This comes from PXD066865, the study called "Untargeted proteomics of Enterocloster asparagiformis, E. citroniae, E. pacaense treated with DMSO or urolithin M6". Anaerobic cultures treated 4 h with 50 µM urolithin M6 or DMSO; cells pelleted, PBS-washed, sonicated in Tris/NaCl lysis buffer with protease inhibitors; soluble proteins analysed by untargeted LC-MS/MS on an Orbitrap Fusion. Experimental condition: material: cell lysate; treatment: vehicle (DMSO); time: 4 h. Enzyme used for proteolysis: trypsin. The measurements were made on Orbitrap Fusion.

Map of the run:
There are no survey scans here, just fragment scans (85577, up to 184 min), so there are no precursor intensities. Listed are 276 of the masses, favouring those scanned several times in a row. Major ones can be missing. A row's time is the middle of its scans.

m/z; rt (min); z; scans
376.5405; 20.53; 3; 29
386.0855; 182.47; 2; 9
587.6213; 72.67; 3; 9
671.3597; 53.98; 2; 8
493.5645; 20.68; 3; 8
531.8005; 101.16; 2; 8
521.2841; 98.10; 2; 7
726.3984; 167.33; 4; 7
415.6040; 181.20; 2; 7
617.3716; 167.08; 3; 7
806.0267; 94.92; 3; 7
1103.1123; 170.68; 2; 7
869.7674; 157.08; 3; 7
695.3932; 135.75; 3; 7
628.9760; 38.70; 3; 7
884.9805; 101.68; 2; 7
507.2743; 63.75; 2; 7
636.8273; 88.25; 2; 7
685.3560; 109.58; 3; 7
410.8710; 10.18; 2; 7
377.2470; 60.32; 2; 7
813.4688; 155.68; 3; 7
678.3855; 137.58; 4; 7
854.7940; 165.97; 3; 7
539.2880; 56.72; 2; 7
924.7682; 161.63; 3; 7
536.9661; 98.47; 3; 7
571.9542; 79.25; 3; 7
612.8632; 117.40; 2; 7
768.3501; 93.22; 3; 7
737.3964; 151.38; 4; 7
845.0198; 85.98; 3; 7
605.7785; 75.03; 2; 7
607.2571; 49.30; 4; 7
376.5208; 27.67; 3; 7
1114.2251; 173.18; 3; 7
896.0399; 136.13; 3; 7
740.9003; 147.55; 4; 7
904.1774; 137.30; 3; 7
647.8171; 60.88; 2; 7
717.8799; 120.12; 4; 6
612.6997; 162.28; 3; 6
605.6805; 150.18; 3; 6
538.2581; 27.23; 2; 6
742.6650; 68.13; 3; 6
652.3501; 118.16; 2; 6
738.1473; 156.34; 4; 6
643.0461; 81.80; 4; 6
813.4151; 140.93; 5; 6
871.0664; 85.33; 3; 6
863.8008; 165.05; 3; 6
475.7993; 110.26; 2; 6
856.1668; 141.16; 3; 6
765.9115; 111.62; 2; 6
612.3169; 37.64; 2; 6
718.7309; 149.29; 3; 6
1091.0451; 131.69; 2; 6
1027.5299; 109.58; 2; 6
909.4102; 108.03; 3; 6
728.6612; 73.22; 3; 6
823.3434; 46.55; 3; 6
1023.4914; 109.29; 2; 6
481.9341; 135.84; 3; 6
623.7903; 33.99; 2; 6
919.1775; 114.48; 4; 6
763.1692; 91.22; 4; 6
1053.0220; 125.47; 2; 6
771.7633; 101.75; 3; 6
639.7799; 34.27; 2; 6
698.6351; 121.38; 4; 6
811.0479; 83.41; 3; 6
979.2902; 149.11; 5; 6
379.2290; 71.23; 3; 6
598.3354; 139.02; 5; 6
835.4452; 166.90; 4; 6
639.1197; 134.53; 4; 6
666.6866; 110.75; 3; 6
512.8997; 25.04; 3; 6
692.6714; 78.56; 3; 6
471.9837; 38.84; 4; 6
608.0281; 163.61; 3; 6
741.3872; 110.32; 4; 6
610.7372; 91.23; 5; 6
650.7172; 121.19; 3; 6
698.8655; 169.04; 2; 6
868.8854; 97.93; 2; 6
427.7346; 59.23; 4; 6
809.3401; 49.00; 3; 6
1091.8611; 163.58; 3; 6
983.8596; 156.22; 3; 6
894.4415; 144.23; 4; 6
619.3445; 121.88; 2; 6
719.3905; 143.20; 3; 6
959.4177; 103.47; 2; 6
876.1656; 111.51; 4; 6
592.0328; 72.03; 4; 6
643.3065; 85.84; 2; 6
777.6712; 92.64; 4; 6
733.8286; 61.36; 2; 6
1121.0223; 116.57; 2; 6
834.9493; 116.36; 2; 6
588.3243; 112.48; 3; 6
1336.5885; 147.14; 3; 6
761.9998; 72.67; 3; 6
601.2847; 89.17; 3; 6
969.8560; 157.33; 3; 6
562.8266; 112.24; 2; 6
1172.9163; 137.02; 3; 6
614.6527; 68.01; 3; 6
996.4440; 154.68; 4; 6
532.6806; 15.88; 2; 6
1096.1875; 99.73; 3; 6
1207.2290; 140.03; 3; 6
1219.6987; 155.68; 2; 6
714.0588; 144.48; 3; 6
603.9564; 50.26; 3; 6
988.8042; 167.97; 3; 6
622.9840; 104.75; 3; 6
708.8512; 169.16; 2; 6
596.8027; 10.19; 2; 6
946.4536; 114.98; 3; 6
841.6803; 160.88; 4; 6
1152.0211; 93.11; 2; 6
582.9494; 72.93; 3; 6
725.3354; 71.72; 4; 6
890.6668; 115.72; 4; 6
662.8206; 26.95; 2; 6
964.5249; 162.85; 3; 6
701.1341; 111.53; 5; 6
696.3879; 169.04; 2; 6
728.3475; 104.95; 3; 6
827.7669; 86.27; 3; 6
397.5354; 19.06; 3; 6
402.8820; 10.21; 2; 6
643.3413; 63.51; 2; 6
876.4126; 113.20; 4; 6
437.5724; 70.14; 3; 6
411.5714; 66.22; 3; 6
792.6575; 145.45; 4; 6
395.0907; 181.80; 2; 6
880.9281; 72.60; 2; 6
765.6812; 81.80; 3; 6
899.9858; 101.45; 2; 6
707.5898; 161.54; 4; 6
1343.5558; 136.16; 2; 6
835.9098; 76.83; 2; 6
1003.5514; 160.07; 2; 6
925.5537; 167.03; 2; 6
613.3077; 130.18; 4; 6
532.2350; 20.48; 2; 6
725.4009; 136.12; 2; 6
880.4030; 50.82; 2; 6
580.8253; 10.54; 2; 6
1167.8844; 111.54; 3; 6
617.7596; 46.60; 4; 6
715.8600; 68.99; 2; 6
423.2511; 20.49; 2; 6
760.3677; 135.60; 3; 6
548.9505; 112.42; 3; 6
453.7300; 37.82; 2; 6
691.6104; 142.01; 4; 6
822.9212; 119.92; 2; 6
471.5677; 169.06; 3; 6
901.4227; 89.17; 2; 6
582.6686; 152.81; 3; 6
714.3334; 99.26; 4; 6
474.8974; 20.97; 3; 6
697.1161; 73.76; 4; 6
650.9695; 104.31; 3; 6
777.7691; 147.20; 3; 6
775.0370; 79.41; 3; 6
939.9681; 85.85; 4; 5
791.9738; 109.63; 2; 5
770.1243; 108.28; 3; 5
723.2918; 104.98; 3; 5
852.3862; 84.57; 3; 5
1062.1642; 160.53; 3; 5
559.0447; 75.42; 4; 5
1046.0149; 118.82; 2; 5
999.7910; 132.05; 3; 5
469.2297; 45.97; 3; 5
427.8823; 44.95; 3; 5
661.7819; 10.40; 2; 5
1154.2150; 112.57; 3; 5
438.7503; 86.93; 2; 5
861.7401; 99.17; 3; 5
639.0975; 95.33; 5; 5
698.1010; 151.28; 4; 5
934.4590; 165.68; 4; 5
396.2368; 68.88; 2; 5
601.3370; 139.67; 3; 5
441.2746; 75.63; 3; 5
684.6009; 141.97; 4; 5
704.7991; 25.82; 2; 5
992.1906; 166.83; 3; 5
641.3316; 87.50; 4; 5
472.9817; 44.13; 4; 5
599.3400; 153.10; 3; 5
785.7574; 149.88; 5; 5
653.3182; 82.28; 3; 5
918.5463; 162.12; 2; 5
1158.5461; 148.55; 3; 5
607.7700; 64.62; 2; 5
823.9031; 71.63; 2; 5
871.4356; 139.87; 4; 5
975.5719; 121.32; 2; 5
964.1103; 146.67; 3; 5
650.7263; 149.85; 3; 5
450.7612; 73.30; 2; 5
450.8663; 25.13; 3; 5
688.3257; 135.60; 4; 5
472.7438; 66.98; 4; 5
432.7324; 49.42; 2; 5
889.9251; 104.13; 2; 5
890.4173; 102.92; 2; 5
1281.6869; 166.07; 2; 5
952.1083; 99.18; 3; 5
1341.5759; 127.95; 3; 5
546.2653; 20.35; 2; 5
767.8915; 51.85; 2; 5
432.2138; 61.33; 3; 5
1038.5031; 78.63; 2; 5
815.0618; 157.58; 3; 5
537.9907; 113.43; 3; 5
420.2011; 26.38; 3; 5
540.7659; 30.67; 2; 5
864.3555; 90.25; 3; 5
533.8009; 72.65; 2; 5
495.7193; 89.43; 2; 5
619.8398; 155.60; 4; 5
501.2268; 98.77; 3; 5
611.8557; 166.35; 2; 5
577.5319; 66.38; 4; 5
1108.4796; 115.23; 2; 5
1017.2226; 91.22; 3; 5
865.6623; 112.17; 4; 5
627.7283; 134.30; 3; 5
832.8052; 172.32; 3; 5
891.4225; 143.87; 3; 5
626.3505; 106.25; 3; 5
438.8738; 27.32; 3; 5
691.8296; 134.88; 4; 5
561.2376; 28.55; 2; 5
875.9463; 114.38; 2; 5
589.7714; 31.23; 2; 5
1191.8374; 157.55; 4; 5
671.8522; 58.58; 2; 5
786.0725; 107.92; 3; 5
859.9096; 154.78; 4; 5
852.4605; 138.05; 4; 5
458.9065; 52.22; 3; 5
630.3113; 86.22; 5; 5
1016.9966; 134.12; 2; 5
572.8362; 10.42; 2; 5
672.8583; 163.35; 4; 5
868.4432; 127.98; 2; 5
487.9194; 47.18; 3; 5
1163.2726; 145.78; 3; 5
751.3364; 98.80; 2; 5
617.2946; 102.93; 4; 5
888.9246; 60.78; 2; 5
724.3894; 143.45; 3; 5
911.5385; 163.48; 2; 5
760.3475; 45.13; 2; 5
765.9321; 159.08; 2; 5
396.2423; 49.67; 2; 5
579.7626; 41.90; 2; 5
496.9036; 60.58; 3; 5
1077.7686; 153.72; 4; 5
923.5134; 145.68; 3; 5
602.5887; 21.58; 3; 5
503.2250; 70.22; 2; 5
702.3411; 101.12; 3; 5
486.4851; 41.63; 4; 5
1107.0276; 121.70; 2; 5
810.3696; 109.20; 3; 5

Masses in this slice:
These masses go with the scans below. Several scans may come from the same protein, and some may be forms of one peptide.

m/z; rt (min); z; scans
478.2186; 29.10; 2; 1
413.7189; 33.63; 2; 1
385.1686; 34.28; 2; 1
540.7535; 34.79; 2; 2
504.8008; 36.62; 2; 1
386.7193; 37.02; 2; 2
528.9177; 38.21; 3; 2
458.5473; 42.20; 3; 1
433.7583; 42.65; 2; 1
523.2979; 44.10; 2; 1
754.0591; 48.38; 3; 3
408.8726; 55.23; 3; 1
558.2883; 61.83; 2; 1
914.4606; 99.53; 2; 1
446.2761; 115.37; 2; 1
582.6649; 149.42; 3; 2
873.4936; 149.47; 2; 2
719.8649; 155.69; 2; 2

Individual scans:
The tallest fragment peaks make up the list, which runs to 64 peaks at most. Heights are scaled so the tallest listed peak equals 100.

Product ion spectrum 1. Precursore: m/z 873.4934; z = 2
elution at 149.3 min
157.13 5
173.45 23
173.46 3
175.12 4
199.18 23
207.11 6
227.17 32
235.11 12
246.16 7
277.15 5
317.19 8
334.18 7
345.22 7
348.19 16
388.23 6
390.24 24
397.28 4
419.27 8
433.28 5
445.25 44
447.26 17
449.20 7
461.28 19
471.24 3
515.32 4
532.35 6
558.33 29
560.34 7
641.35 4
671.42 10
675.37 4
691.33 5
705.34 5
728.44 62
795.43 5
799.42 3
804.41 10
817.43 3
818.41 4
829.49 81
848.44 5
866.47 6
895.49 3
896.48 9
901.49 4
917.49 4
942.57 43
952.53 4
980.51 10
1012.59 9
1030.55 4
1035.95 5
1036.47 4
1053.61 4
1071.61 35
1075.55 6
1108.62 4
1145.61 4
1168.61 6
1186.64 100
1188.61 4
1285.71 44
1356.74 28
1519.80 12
Assignments: y1 at 175.12 | y2 at 246.16 | y3 at 317.19 | y4 at 388.23 | y5 at 445.25 | y6 at 558.33 | y7 at 671.42 | y8 at 728.44 | y9 at 829.49 | y10 at 942.57 | y11 at 1071.61 | y12 at 1186.64 | y13 at 1285.71 | y14 at 1356.74 | y15 at 1519.80 | b2 at 227.17 | b3 at 390.24 | b4 at 461.28 | b5 at 560.34 | b6 at 675.37 | b7 at 804.41 | b8 at 917.49 | a2 at 199.18 | a4 at 433.28 | a5 at 532.35 | internal-YA-CO at 207.11 | internal-YA at 235.11 | internal-LY at 277.15 | internal-YAV at 334.18 | internal-LYA at 348.19 | internal-LYAV at 447.26 | internal-YAVD at 449.20
Candidate peptides: {"ILYAVDELTGLIGAAAR": "99%"}
Protein: Hydrolase (ABID13_000081, A0A3E2VFF4, Enterocloster citroniae)

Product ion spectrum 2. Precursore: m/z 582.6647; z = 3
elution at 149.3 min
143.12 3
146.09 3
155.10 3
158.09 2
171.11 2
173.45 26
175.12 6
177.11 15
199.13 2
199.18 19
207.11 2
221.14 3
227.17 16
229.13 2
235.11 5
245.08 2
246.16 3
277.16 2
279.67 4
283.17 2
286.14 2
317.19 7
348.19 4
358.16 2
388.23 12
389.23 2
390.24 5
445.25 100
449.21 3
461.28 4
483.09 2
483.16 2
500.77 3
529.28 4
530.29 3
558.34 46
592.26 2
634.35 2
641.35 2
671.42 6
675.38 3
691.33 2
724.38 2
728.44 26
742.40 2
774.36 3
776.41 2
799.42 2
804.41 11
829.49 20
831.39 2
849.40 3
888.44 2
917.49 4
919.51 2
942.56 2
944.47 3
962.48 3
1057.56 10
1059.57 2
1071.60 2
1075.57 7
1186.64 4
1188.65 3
The same neutral mass as scan 1, at another charge and at about the same time. Recurring here: scan 1's y5, y6, y7, y8, y9, y10, y11 and y12.
Assignments: y1 at 175.12 | y2 at 246.16 | y3 at 317.19 | y4 at 388.23 | y5 at 445.25 | y6 at 558.34 | y6++ at 279.67 | y7 at 671.42 | y8 at 728.44 | y9 at 829.49 | y10 at 942.56 | y11 at 1071.60 | y12 at 1186.64 | b2 at 227.17 | b3 at 390.24 | b4 at 461.28 | b6 at 675.38 | b7 at 804.41 | b8 at 917.49 | b10 at 1075.57 | b11 at 1188.65 | y1-NH3 at 158.09 | y2-NH3 at 229.13 | y13-H2O++ at 634.35 | b10-H2O at 1057.56 | a2 at 199.18 | a7 at 776.41 | internal-AV-CO at 143.12 | internal-AV at 171.11 | internal-YA-CO at 207.11 | internal-YA at 235.11 | internal-DE at 245.08 | internal-LY at 277.16 | internal-AVD at 286.14 | internal-LYA at 348.19 | internal-DEL at 358.16 | internal-YAVD at 449.21
Candidate peptides: {"ILYAVDELTGLIGAAAR": "99%"}
Protein: Hydrolase (ABID13_000081, A0A3E2VFF4, Enterocloster citroniae)

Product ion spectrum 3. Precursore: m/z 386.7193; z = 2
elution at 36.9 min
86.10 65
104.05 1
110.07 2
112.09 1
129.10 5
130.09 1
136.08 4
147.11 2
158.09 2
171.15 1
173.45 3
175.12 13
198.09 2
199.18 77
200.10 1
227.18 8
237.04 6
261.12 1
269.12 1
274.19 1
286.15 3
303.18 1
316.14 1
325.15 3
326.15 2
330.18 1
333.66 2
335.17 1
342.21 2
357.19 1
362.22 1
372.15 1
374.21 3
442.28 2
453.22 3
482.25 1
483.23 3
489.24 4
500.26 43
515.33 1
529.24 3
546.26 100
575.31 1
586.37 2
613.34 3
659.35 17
Assignments: y1 at 175.12 | y5 at 489.24 | y6 at 546.26 | y7 at 659.35 | y7++ at 330.18 | b2 at 227.18 | y1-NH3 at 158.09 | y6-NH3 at 529.24 | a2 at 199.18 | immonium L/I at 86.10 | immonium R-NH3 at 112.09
Candidate peptides: {"LLGEAGGR": "90%"}
Protein: Uncharacterized protein (CLOSTASPAR_01287, C0CWD3, [Clostridium] asparagiforme)

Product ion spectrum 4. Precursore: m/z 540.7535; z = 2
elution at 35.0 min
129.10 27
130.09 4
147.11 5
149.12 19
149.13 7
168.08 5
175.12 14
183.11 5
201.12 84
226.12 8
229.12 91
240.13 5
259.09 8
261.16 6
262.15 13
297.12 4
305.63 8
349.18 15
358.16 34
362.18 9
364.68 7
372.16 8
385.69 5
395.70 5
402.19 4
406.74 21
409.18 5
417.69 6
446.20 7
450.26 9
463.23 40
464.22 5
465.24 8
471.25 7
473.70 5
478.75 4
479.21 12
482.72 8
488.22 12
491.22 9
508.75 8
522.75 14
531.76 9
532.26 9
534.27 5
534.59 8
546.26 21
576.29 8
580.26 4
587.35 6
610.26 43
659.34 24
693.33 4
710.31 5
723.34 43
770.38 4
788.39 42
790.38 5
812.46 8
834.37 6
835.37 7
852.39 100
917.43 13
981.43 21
Assignments: y1 at 175.12 | y2 at 262.15 | y3 at 349.18 | y4 at 463.23 | y5 at 610.26 | y5++ at 305.63 | y6 at 723.34 | y6++ at 362.18 | y7 at 852.39 | y8 at 981.43 | y8++ at 491.22 | b2 at 229.12 | b3 at 358.16 | b4 at 471.25 | y4-NH3 at 446.20 | y5-CH4SO at 546.26 | y5-NH3++ at 297.12 | y6-CH4SO at 659.34 | y7-CH4SO at 788.39 | y7-H2O at 834.37 | y7-H2O++ at 417.69 | y8-CH4SO at 917.43 | a2 at 201.12 | precursor-CH4SO++ at 508.75 | internal-EE at 259.09
Candidate peptides: {"VEELM[Oxidation]NSSR": "99%"}
Protein: DUF4366 domain-containing protein (ABID13_004653, A0A3E2V5R7, Enterocloster citroniae)

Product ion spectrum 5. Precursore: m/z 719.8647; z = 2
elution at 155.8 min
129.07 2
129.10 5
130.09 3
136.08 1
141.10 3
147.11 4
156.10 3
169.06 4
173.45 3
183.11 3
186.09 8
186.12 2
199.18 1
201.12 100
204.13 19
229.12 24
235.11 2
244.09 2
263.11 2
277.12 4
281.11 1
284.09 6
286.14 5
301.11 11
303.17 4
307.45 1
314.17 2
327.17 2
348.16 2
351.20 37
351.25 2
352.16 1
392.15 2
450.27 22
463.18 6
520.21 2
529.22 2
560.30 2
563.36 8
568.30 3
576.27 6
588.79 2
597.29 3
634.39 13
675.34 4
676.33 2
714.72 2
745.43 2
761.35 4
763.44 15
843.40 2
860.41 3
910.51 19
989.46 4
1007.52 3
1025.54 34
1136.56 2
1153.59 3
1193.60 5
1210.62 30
Assignments: y1 at 147.11 | y2 at 204.13 | y3 at 351.20 | y4 at 450.27 | y5 at 563.36 | y6 at 634.39 | y7 at 763.44 | y8 at 910.51 | y9 at 1025.54 | y10 at 1153.59 | y11 at 1210.62 | b2 at 229.12 | b3 at 286.14 | b5 at 529.22 | b9 at 989.46 | y1-H2O at 129.10 | y1-NH3 at 130.09 | y2-H2O at 186.12 | y7-H2O at 745.43 | y9-H2O at 1007.52 | y10-NH3 at 1136.56 | y10-H2O++ at 568.30 | y11-NH3 at 1193.60 | y11-NH3++ at 597.29 | a2 at 201.12 | internal-GQ at 186.09 | internal-QD at 244.09 | internal-DF at 263.11 | internal-FE at 277.12 | internal-GQD at 301.11 | internal-EAL at 314.17 | internal-FEA at 348.16 | internal-DFE at 392.15 | internal-DFEA at 463.18
Candidate peptides: {"DIGQDFEALVFGK": "99%"}
Protein: Aldose 1-epimerase (WMQ36_16215, A0ABV1D7Y7, Enterocloster hominis)

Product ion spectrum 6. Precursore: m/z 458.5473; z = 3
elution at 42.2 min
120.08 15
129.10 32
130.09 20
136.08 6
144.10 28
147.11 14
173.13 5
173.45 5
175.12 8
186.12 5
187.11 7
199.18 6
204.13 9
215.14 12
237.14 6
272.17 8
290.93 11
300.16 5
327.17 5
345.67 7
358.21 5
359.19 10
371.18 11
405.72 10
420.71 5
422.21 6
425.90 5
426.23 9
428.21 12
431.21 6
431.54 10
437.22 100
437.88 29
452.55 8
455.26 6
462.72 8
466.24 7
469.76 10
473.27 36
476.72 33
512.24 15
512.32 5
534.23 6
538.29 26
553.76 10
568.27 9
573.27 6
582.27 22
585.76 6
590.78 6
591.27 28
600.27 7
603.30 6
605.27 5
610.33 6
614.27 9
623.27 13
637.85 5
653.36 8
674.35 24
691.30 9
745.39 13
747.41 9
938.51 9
Assignments: y1 at 147.11 | y2 at 204.13 | y4 at 422.21 | y7++ at 420.71 | y9+++ at 371.18 | b4 at 534.23 | b5++ at 345.67 | b7++ at 476.72 | b8++ at 512.24 | b9++ at 585.76 | b10++ at 614.27 | y1-H2O at 129.10 | y1-NH3 at 130.09 | y2-H2O at 186.12 | y2-NH3 at 187.11 | y4-CH4SO at 358.21 | y10-NH3++ at 605.27 | precursor-CH4SO+++ at 437.22 | precursor-H2O+++ at 452.55 | immonium F at 120.08
Candidate peptides: {"FDRDRFDAM[Oxidation]GK": "90%"}
Protein: DUF4366 domain-containing protein (ABID13_004653, A0A3E2V5R7, Enterocloster citroniae)

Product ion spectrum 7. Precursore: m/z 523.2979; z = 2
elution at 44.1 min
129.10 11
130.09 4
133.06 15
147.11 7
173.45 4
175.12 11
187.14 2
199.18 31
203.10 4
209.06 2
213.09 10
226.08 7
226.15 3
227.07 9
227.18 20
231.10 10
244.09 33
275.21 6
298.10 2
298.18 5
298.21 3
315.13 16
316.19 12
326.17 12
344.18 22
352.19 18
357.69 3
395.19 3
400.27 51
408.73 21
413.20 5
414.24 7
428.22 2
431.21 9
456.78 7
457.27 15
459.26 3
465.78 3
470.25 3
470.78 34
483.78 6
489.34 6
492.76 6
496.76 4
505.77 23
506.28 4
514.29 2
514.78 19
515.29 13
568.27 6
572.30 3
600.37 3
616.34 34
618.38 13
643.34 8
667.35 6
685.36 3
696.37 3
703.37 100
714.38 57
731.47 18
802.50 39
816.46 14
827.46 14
Assignments: y1 at 147.11 | y2 at 275.21 | y4 at 489.34 | y5 at 618.38 | y6 at 731.47 | y7 at 802.50 | y8++ at 465.78 | b2 at 244.09 | b3 at 315.13 | b4 at 428.22 | y1-H2O at 129.10 | y1-NH3 at 130.09 | y5-H2O at 600.37 | y8-H2O++ at 456.78 | y8-NH3++ at 457.27 | b2-H2O at 226.08 | b2-NH3 at 227.07 | b3-NH3 at 298.10 | precursor-H2O++ at 514.29 | internal-LET-H2O at 326.17 | internal-LET at 344.18
Candidate peptides: {"DQALETLKK": "99%"}
Protein: Hydrolase (ABID13_000081, A0A3E2VFF4, Enterocloster citroniae)

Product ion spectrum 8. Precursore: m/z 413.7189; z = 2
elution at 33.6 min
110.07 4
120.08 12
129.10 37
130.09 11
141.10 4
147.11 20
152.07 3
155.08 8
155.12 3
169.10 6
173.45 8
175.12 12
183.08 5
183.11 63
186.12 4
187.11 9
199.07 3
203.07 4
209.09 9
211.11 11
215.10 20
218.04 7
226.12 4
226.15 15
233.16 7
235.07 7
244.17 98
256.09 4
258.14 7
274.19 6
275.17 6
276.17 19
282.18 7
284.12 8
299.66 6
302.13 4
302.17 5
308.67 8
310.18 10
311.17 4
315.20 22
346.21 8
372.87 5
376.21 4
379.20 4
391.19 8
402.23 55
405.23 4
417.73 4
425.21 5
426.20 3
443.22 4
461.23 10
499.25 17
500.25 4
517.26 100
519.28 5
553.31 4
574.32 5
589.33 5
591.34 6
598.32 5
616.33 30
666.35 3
Assignments: none made
Candidate peptides: no confident match

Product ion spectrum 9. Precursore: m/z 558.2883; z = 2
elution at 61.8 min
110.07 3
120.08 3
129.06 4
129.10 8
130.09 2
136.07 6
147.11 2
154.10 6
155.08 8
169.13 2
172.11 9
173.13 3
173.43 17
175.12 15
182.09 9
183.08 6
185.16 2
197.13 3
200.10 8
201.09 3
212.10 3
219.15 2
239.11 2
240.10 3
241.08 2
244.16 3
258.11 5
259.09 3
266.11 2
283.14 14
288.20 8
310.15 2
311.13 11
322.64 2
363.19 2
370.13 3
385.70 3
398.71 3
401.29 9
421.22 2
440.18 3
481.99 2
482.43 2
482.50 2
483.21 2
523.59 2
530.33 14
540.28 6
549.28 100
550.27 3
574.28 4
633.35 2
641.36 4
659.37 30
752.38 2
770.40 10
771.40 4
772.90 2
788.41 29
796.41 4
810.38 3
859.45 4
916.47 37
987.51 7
Assignments: y1 at 175.12 | y2 at 288.20 | y3 at 401.29 | y4 at 530.33 | y5 at 659.37 | y6 at 788.41 | y7 at 859.45 | y8 at 916.47 | y9 at 987.51 | b2 at 200.10 | y5-H2O at 641.36 | y6-H2O at 770.40 | y6-H2O++ at 385.70 | y7-H2O++ at 421.22 | b2-H2O at 182.09 | b2-NH3 at 183.08 | b3-H2O at 239.11 | b3-NH3 at 240.10 | b4-H2O at 310.15 | b4-NH3 at 311.13 | b5-NH3 at 440.18 | a2 at 172.11 | precursor-H2O++ at 549.28 | internal-AG at 129.06 | internal-AE at 201.09 | internal-EE-H2O at 241.08 | internal-GAE at 258.11 | internal-EE at 259.09
Candidate peptides: {"QAGAEEELIR": "99%"}
Protein: Hydrolase (ABID13_000081, A0A3E2VFF4, Enterocloster citroniae)

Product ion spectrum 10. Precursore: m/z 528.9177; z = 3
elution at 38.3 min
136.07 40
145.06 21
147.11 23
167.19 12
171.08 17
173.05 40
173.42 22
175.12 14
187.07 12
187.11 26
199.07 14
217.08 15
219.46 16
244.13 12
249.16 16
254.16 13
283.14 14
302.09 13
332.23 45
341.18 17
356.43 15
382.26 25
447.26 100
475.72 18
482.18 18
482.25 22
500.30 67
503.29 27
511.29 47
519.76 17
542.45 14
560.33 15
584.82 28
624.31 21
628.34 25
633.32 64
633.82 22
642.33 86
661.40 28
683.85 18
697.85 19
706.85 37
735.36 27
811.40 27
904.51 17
Assignments: none made
Candidate peptides: not identified

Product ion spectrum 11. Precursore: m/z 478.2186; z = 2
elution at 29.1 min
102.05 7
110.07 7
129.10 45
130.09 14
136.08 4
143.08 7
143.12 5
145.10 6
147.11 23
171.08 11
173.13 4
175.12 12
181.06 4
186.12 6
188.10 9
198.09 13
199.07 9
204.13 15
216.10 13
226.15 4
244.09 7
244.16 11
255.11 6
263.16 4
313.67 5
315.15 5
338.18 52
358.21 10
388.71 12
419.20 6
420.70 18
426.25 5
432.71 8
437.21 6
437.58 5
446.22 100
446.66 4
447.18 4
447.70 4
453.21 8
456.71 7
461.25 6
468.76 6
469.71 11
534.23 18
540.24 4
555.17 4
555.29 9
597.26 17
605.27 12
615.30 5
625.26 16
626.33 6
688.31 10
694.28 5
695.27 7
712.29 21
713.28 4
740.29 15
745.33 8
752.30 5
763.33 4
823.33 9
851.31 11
Compared with scan 6, the neutral mass is about 418.20 Da lighter. The peaks in common include scan 6's y1, y2 and y7++.
Assignments: y1 at 147.11 | y2 at 204.13 | y7++ at 420.70 | b3 at 419.20 | b4 at 534.23 | b5 at 605.27 | b6 at 752.30 | y1-H2O at 129.10 | y1-NH3 at 130.09 | y2-H2O at 186.12 | y4-CH4SO at 358.21 | y7-CH4SO++ at 388.71 | b2-NH3 at 255.11 | b6-CH4SO at 688.31 | b7-CH4SO at 745.33 | precursor-CH4SO++ at 446.22 | precursor-NH3++ at 469.71
Candidate peptides: {"DRFDAM[Oxidation]GK": "95%"}
Protein: DUF4366 domain-containing protein (ABID13_004653, A0A3E2V5R7, Enterocloster citroniae)

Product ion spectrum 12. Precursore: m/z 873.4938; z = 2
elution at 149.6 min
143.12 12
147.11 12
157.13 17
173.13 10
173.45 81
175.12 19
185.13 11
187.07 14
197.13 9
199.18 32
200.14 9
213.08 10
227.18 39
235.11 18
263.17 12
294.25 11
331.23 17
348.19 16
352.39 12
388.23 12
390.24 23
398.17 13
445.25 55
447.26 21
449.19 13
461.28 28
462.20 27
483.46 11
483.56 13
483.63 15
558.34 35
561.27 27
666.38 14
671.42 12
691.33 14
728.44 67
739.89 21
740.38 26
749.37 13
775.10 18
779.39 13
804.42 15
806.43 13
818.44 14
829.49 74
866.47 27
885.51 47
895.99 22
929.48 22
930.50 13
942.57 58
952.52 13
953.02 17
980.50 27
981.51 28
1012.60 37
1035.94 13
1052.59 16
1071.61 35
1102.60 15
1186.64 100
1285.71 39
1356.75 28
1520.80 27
The same neutral mass as scan 2, in a different charge state and at about the same time. Recurring here: scan 2's y5, y6, y7, y8, y9, y10, y11 and y12.
Assignments: y1 at 175.12 | y4 at 388.23 | y5 at 445.25 | y6 at 558.34 | y7 at 671.42 | y8 at 728.44 | y9 at 829.49 | y10 at 942.57 | y11 at 1071.61 | y12 at 1186.64 | y13 at 1285.71 | y14 at 1356.75 | b2 at 227.18 | b3 at 390.24 | b4 at 461.28 | b7 at 804.42 | a2 at 199.18 | internal-YA at 235.11 | internal-LYA at 348.19 | internal-LYAV at 447.26
Candidate peptides: {"ILYAVDELTGLIGAAAR": "99%"}
Protein: Hydrolase (ABID13_000081, A0A3E2VFF4, Enterocloster citroniae)

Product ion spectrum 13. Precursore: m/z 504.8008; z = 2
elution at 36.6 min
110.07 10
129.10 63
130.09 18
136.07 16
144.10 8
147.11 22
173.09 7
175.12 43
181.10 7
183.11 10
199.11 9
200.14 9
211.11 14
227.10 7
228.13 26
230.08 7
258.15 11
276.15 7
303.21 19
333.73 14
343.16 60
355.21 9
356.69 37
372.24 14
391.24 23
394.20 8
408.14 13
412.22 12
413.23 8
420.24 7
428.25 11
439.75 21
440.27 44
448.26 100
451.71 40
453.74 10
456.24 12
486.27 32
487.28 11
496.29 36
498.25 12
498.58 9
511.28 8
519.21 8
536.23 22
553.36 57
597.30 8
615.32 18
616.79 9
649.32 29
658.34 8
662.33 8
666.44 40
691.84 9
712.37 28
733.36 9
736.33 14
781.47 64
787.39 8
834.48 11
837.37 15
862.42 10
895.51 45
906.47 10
Assignments: y1 at 175.12 | y2 at 303.21 | y3 at 440.27 | y4 at 553.36 | y5 at 666.44 | y5++ at 333.73 | y6 at 781.47 | y6++ at 391.24 | y7 at 895.51 | y7++ at 448.26 | b2 at 228.13 | b3 at 343.16 | b4 at 456.24 | b7 at 834.48 | y7-NH3++ at 439.75 | b2-NH3 at 211.11 | a2 at 200.14 | a4 at 428.25 | precursor-NH3++ at 496.29 | internal-ND at 230.08 | immonium H at 110.07
Candidate peptides: {"INDLLHKR": "99%"}
Protein: DUF4366 domain-containing protein (ABID13_004653, A0A3E2V5R7, Enterocloster citroniae)

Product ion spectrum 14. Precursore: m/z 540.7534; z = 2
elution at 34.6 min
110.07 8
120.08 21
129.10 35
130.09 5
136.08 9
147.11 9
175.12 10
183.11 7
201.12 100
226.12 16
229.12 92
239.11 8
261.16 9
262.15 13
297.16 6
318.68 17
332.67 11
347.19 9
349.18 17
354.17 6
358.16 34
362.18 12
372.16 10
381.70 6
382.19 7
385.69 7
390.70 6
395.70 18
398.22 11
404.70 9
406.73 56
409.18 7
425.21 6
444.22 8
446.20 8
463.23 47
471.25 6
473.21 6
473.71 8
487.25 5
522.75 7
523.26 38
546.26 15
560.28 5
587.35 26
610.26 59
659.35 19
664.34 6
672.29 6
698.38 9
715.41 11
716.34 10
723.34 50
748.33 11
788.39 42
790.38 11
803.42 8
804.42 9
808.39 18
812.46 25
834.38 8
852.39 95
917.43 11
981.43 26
Same precursor as scan 4 and at about the same time. The peaks in common include that scan's y2, y3, y4, y5, y6, y6++, y7 and y8.
Assignments: y1 at 175.12 | y2 at 262.15 | y3 at 349.18 | y4 at 463.23 | y5 at 610.26 | y6 at 723.34 | y6++ at 362.18 | y7 at 852.39 | y8 at 981.43 | b2 at 229.12 | b3 at 358.16 | b4 at 471.25 | y4-NH3 at 446.20 | y5-CH4SO at 546.26 | y6-CH4SO at 659.35 | y7-CH4SO at 788.39 | y7-H2O at 834.38 | y8-CH4SO at 917.43 | a2 at 201.12
Candidate peptides: {"VEELM[Oxidation]NSSR": "99%"}
Protein: DUF4366 domain-containing protein (ABID13_004653, A0A3E2V5R7, Enterocloster citroniae)

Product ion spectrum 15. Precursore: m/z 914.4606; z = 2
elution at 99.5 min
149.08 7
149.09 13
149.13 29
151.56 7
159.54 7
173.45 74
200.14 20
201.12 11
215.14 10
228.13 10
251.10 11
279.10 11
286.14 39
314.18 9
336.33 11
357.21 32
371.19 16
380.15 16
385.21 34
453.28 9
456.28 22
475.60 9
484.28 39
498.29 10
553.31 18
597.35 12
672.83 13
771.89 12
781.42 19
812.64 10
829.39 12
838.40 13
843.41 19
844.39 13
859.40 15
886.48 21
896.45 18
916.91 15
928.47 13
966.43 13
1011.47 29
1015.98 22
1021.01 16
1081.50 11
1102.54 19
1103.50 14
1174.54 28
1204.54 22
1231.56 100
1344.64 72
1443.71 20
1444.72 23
Assignments: y4 at 553.31 | y6 at 781.42 | y7 at 896.45 | y8 at 1011.47 | y9 at 1174.54 | y10 at 1231.56 | y11 at 1344.64 | y11++ at 672.83 | y12 at 1443.71 | y13++ at 771.89 | b3 at 286.14 | b4 at 385.21 | b5 at 484.28 | a4 at 357.21 | a5 at 456.28 | internal-SY at 251.10 | internal-YD at 279.10 | internal-GDVV at 371.19 | y12 isotope at 1444.72
Candidate peptides: {"LGDVVLGYDDLDSYRK": "99%"}
Protein: Aldose 1-epimerase (WMQ36_16215, A0ABV1D7Y7, Enterocloster hominis)

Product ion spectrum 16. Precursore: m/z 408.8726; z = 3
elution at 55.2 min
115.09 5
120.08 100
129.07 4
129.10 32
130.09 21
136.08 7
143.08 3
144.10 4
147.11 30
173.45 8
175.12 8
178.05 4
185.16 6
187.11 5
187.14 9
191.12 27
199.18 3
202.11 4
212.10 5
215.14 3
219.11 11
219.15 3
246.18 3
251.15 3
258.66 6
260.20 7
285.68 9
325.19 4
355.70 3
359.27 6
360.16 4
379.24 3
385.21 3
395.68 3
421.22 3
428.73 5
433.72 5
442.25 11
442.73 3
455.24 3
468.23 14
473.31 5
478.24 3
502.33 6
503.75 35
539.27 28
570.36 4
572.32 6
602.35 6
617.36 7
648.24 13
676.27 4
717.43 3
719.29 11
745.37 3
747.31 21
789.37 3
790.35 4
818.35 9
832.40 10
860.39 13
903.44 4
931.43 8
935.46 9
Assignments: y1 at 147.11 | y2 at 260.20 | y3 at 359.27 | y6 at 717.43 | y8 at 935.46 | y8++ at 468.23 | y9++ at 503.75 | y10++ at 539.27 | b2 at 219.11 | y1-H2O at 129.10 | y1-NH3 at 130.09 | a2 at 191.12 | internal-AA-CO at 115.09 | internal-AG at 129.07 | internal-AA at 143.08 | immonium F at 120.08
Candidate peptides: {"FAAGC[+58.0055]SRDVIK": "90%"}
Protein: Hydrolase (ABID13_000081, A0A3E2VFF4, Enterocloster citroniae)

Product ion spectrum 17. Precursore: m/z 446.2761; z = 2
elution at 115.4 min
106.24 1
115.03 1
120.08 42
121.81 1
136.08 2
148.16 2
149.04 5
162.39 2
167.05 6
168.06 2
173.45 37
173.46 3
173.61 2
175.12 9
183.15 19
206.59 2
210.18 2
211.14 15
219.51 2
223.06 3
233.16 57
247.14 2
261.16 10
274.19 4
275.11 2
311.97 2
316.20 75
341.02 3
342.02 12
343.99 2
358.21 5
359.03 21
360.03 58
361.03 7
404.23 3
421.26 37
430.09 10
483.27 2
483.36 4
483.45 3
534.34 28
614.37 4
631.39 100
Assignments: y1 at 175.12 | y2 at 274.19 | y3 at 421.26 | y4 at 534.34 | y5 at 631.39 | y5++ at 316.20 | b2 at 261.16 | b3 at 358.21 | y3-NH3 at 404.23 | y5-NH3 at 614.37 | a2 at 233.16 | internal-LP-CO at 183.15 | internal-LP at 211.14 | internal-FV at 247.14 | immonium F at 120.08
Candidate peptides: {"FLPLFVR": "99%"}
Protein: Uncharacterized protein (CLOSTASPAR_01287, C0CWD3, [Clostridium] asparagiforme)

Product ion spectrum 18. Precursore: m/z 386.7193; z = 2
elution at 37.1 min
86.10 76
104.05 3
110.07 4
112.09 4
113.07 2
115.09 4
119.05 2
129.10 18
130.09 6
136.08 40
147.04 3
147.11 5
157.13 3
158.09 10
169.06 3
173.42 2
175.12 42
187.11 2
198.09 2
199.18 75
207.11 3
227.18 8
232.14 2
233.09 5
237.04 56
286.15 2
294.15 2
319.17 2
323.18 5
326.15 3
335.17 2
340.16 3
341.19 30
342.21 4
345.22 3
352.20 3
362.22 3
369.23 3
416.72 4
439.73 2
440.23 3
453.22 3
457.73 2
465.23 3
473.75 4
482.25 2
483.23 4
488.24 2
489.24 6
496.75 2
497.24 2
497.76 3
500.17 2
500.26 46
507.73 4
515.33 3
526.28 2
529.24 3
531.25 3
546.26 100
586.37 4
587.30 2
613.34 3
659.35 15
The same precursor as scan 3 and at about the same time. The peaks in common include scan 3's b2, y1, y5, y6 and y7.
Assignments: y1 at 175.12 | y2 at 232.14 | y5 at 489.24 | y6 at 546.26 | y7 at 659.35 | b2 at 227.18 | y1-NH3 at 158.09 | y6-NH3 at 529.24 | a2 at 199.18 | immonium L/I at 86.10 | immonium R-NH3 at 112.09
Candidate peptides: {"LLGEAGGR": "95%"}
Protein: Uncharacterized protein (CLOSTASPAR_01287, C0CWD3, [Clostridium] asparagiforme)

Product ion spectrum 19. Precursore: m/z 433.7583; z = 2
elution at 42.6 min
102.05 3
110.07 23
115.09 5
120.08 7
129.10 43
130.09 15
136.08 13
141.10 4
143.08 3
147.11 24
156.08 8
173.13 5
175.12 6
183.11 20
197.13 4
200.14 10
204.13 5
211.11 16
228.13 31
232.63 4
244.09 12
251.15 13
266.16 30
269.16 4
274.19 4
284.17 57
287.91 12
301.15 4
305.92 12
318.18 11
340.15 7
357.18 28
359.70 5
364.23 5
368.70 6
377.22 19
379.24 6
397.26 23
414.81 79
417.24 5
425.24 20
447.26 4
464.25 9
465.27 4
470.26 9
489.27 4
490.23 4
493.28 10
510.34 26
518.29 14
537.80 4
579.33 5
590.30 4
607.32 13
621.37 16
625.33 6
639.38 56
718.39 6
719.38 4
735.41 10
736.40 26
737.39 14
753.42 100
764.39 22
Assignments: y1 at 147.11 | y2 at 284.17 | y3 at 397.26 | y4 at 510.34 | y5 at 639.38 | y6 at 753.42 | y6++ at 377.22 | b2 at 228.13 | b3 at 357.18 | b4 at 470.26 | y1-H2O at 129.10 | y1-NH3 at 130.09 | y2-H2O at 266.16 | y3-H2O at 379.24 | y5-H2O at 621.37 | y6-H2O at 735.41 | y6-NH3 at 736.40 | y6-NH3++ at 368.70 | b2-NH3 at 211.11 | b3-NH3 at 340.15 | a2 at 200.14 | precursor-NH3++ at 425.24 | internal-NE at 244.09 | internal-LH at 251.15 | internal-LLH at 364.23 | internal-ELLH at 493.28 | immonium E at 102.05 | immonium H at 110.07
Candidate peptides: {"INELLHK": "99%"}
Protein: a variant or close relative of DUF4366 domain-containing protein (ABID13_004653, A0A3E2V5R7, Enterocloster citroniae)

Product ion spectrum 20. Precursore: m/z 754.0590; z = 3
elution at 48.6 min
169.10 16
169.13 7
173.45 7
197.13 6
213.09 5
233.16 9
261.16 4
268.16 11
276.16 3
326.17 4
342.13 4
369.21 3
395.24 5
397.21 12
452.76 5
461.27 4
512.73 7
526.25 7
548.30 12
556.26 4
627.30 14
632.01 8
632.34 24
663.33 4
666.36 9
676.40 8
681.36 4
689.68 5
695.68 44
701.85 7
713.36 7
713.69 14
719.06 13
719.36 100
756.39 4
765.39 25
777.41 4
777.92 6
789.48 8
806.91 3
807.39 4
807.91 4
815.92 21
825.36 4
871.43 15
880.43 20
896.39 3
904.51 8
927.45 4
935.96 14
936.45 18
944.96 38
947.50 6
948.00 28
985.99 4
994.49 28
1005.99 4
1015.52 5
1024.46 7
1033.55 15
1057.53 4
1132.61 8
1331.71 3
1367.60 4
Assignments: none made
Candidate peptides: not identified

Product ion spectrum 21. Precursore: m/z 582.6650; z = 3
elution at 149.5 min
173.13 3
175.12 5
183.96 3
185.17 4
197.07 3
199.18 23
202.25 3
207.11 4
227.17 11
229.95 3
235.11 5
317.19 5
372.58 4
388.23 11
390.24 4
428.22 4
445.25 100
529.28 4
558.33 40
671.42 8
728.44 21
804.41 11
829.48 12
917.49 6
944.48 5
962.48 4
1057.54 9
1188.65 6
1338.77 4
The same neutral mass as scan 12, in a different charge state and at about the same time. Recurring here: that scan's b7, y1, y4, y5, y6, y7, y8 and y9.
Assignments: y1 at 175.12 | y3 at 317.19 | y4 at 388.23 | y5 at 445.25 | y6 at 558.33 | y7 at 671.42 | y8 at 728.44 | y9 at 829.48 | b2 at 227.17 | b3 at 390.24 | b7 at 804.41 | b8 at 917.49 | b11 at 1188.65 | y5-NH3 at 428.22 | b10-H2O at 1057.54 | a2 at 199.18 | internal-YA-CO at 207.11 | internal-YA at 235.11
Candidate peptides: {"ILYAVDELTGLIGAAAR": "99%"}
Protein: Hydrolase (ABID13_000081, A0A3E2VFF4, Enterocloster citroniae)

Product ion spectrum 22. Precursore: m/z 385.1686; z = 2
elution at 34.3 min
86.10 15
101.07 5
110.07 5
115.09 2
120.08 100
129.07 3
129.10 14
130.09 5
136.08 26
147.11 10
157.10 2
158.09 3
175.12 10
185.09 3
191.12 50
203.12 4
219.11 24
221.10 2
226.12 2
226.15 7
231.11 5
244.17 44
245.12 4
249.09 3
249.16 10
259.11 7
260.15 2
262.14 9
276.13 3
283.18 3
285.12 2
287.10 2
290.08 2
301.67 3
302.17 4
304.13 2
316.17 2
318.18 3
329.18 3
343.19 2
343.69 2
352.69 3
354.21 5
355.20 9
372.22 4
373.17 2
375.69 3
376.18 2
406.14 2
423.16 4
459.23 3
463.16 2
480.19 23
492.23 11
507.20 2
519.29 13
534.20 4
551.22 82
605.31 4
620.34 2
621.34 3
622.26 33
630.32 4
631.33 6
Assignments: y1 at 175.12 | y3 at 423.16 | y4 at 480.19 | y5 at 551.22 | y6 at 622.26 | b2 at 219.11 | y1-NH3 at 158.09 | y2-NH3 at 245.12 | y3-NH3 at 406.14 | y4-NH3 at 463.16 | y5-NH3 at 534.20 | a2 at 191.12 | internal-AG-CO at 101.07 | internal-AG at 129.07 | internal-AGC[+58.0055] at 290.08 | immonium F at 120.08
Candidate peptides: {"FAAGC[+58.0055]SR": "90%"}
Protein: Hydrolase (ABID13_000081, A0A3E2VFF4, Enterocloster citroniae)

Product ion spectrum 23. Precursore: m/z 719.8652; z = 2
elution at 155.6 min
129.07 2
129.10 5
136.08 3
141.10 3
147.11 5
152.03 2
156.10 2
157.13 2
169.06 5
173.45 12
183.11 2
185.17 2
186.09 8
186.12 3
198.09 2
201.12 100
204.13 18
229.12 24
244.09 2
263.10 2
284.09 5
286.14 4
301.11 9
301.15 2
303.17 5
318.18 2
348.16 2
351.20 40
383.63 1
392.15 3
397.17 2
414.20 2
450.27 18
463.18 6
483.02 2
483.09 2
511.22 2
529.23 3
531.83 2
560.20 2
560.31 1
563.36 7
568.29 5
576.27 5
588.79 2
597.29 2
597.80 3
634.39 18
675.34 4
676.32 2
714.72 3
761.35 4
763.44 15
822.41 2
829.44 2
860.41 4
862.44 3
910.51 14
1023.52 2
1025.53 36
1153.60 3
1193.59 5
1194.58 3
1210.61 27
The same precursor as scan 5 and at about the same time. Shared peaks include that scan's y4, y5, y6, y7, y8, y9, y10 and y11.
Assignments: y1 at 147.11 | y2 at 204.13 | y3 at 351.20 | y4 at 450.27 | y5 at 563.36 | y6 at 634.39 | y7 at 763.44 | y8 at 910.51 | y9 at 1025.53 | y10 at 1153.60 | y11 at 1210.61 | b2 at 229.12 | b3 at 286.14 | b4 at 414.20 | b5 at 529.23 | y1-H2O at 129.10 | y2-H2O at 186.12 | y10-H2O++ at 568.29 | y11-NH3 at 1193.59 | y11-NH3++ at 597.29 | b4-NH3 at 397.17 | b5-H2O at 511.22 | a2 at 201.12 | internal-GQ at 186.09 | internal-QD at 244.09 | internal-DF at 263.10 | internal-GQD at 301.11 | internal-FEA at 348.16 | internal-DFE at 392.15 | internal-DFEA at 463.18 | y11-NH3++ isotope at 597.80
Candidate peptides: {"DIGQDFEALVFGK": "99%"}
Protein: Aldose 1-epimerase (WMQ36_16215, A0ABV1D7Y7, Enterocloster hominis)

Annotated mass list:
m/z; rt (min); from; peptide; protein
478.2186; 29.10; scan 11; DRFDAM[Oxidation]GK; DUF4366 domain-containing protein (A0A3E2V5R7)
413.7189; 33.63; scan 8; unassigned; -
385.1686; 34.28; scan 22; FAAGC[+58.0055]SR; Hydrolase (A0A3E2VFF4)
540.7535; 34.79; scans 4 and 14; VEELM[Oxidation]NSSR; DUF4366 domain-containing protein (A0A3E2V5R7)
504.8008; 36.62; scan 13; INDLLHKR; DUF4366 domain-containing protein (A0A3E2V5R7)
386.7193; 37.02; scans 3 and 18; LLGEAGGR; Uncharacterized protein (C0CWD3)
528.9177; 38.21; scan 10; unassigned; -
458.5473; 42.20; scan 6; FDRDRFDAM[Oxidation]GK; DUF4366 domain-containing protein (A0A3E2V5R7)
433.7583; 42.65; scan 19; INELLHK; a variant or close relative of DUF4366 domain-containing protein (A0A3E2V5R7)
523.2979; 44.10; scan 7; DQALETLKK; Hydrolase (A0A3E2VFF4)
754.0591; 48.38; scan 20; unassigned; -
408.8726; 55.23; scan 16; FAAGC[+58.0055]SRDVIK; Hydrolase (A0A3E2VFF4)
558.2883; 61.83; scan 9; QAGAEEELIR; Hydrolase (A0A3E2VFF4)
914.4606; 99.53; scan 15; LGDVVLGYDDLDSYRK; Aldose 1-epimerase (A0ABV1D7Y7)
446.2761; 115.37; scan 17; FLPLFVR; Uncharacterized protein (C0CWD3)
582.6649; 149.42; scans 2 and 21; ILYAVDELTGLIGAAAR; Hydrolase (A0A3E2VFF4)
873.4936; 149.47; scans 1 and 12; ILYAVDELTGLIGAAAR; Hydrolase (A0A3E2VFF4)
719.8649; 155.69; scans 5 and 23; DIGQDFEALVFGK; Aldose 1-epimerase (A0ABV1D7Y7)

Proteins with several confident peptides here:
- Scans 1, 2, 7, 9, 12, 16, 21 and 22: 5 peptides of Hydrolase (ABID13_000081, A0A3E2VFF4, Enterocloster citroniae). These scans cover residues 8-16, 78-87, 109-125 and 149-159 of its 195 residues.
- Scans 3, 17 and 18: 2 peptides of Uncharacterized protein (CLOSTASPAR_01287, C0CWD3, [Clostridium] asparagiforme). These scans cover residues 178-184 and 188-195 of its 369 residues.
- Scans 4, 6, 11, 13, 14 and 19: 5 peptides of DUF4366 domain-containing protein (ABID13_004653, A0A3E2V5R7, Enterocloster citroniae) or of its close relatives.
- Scans 5, 15 and 23: 2 peptides of Aldose 1-epimerase (WMQ36_16215, A0ABV1D7Y7, Enterocloster hominis). These scans cover residues 51-66 and 237-249 of its 352 residues.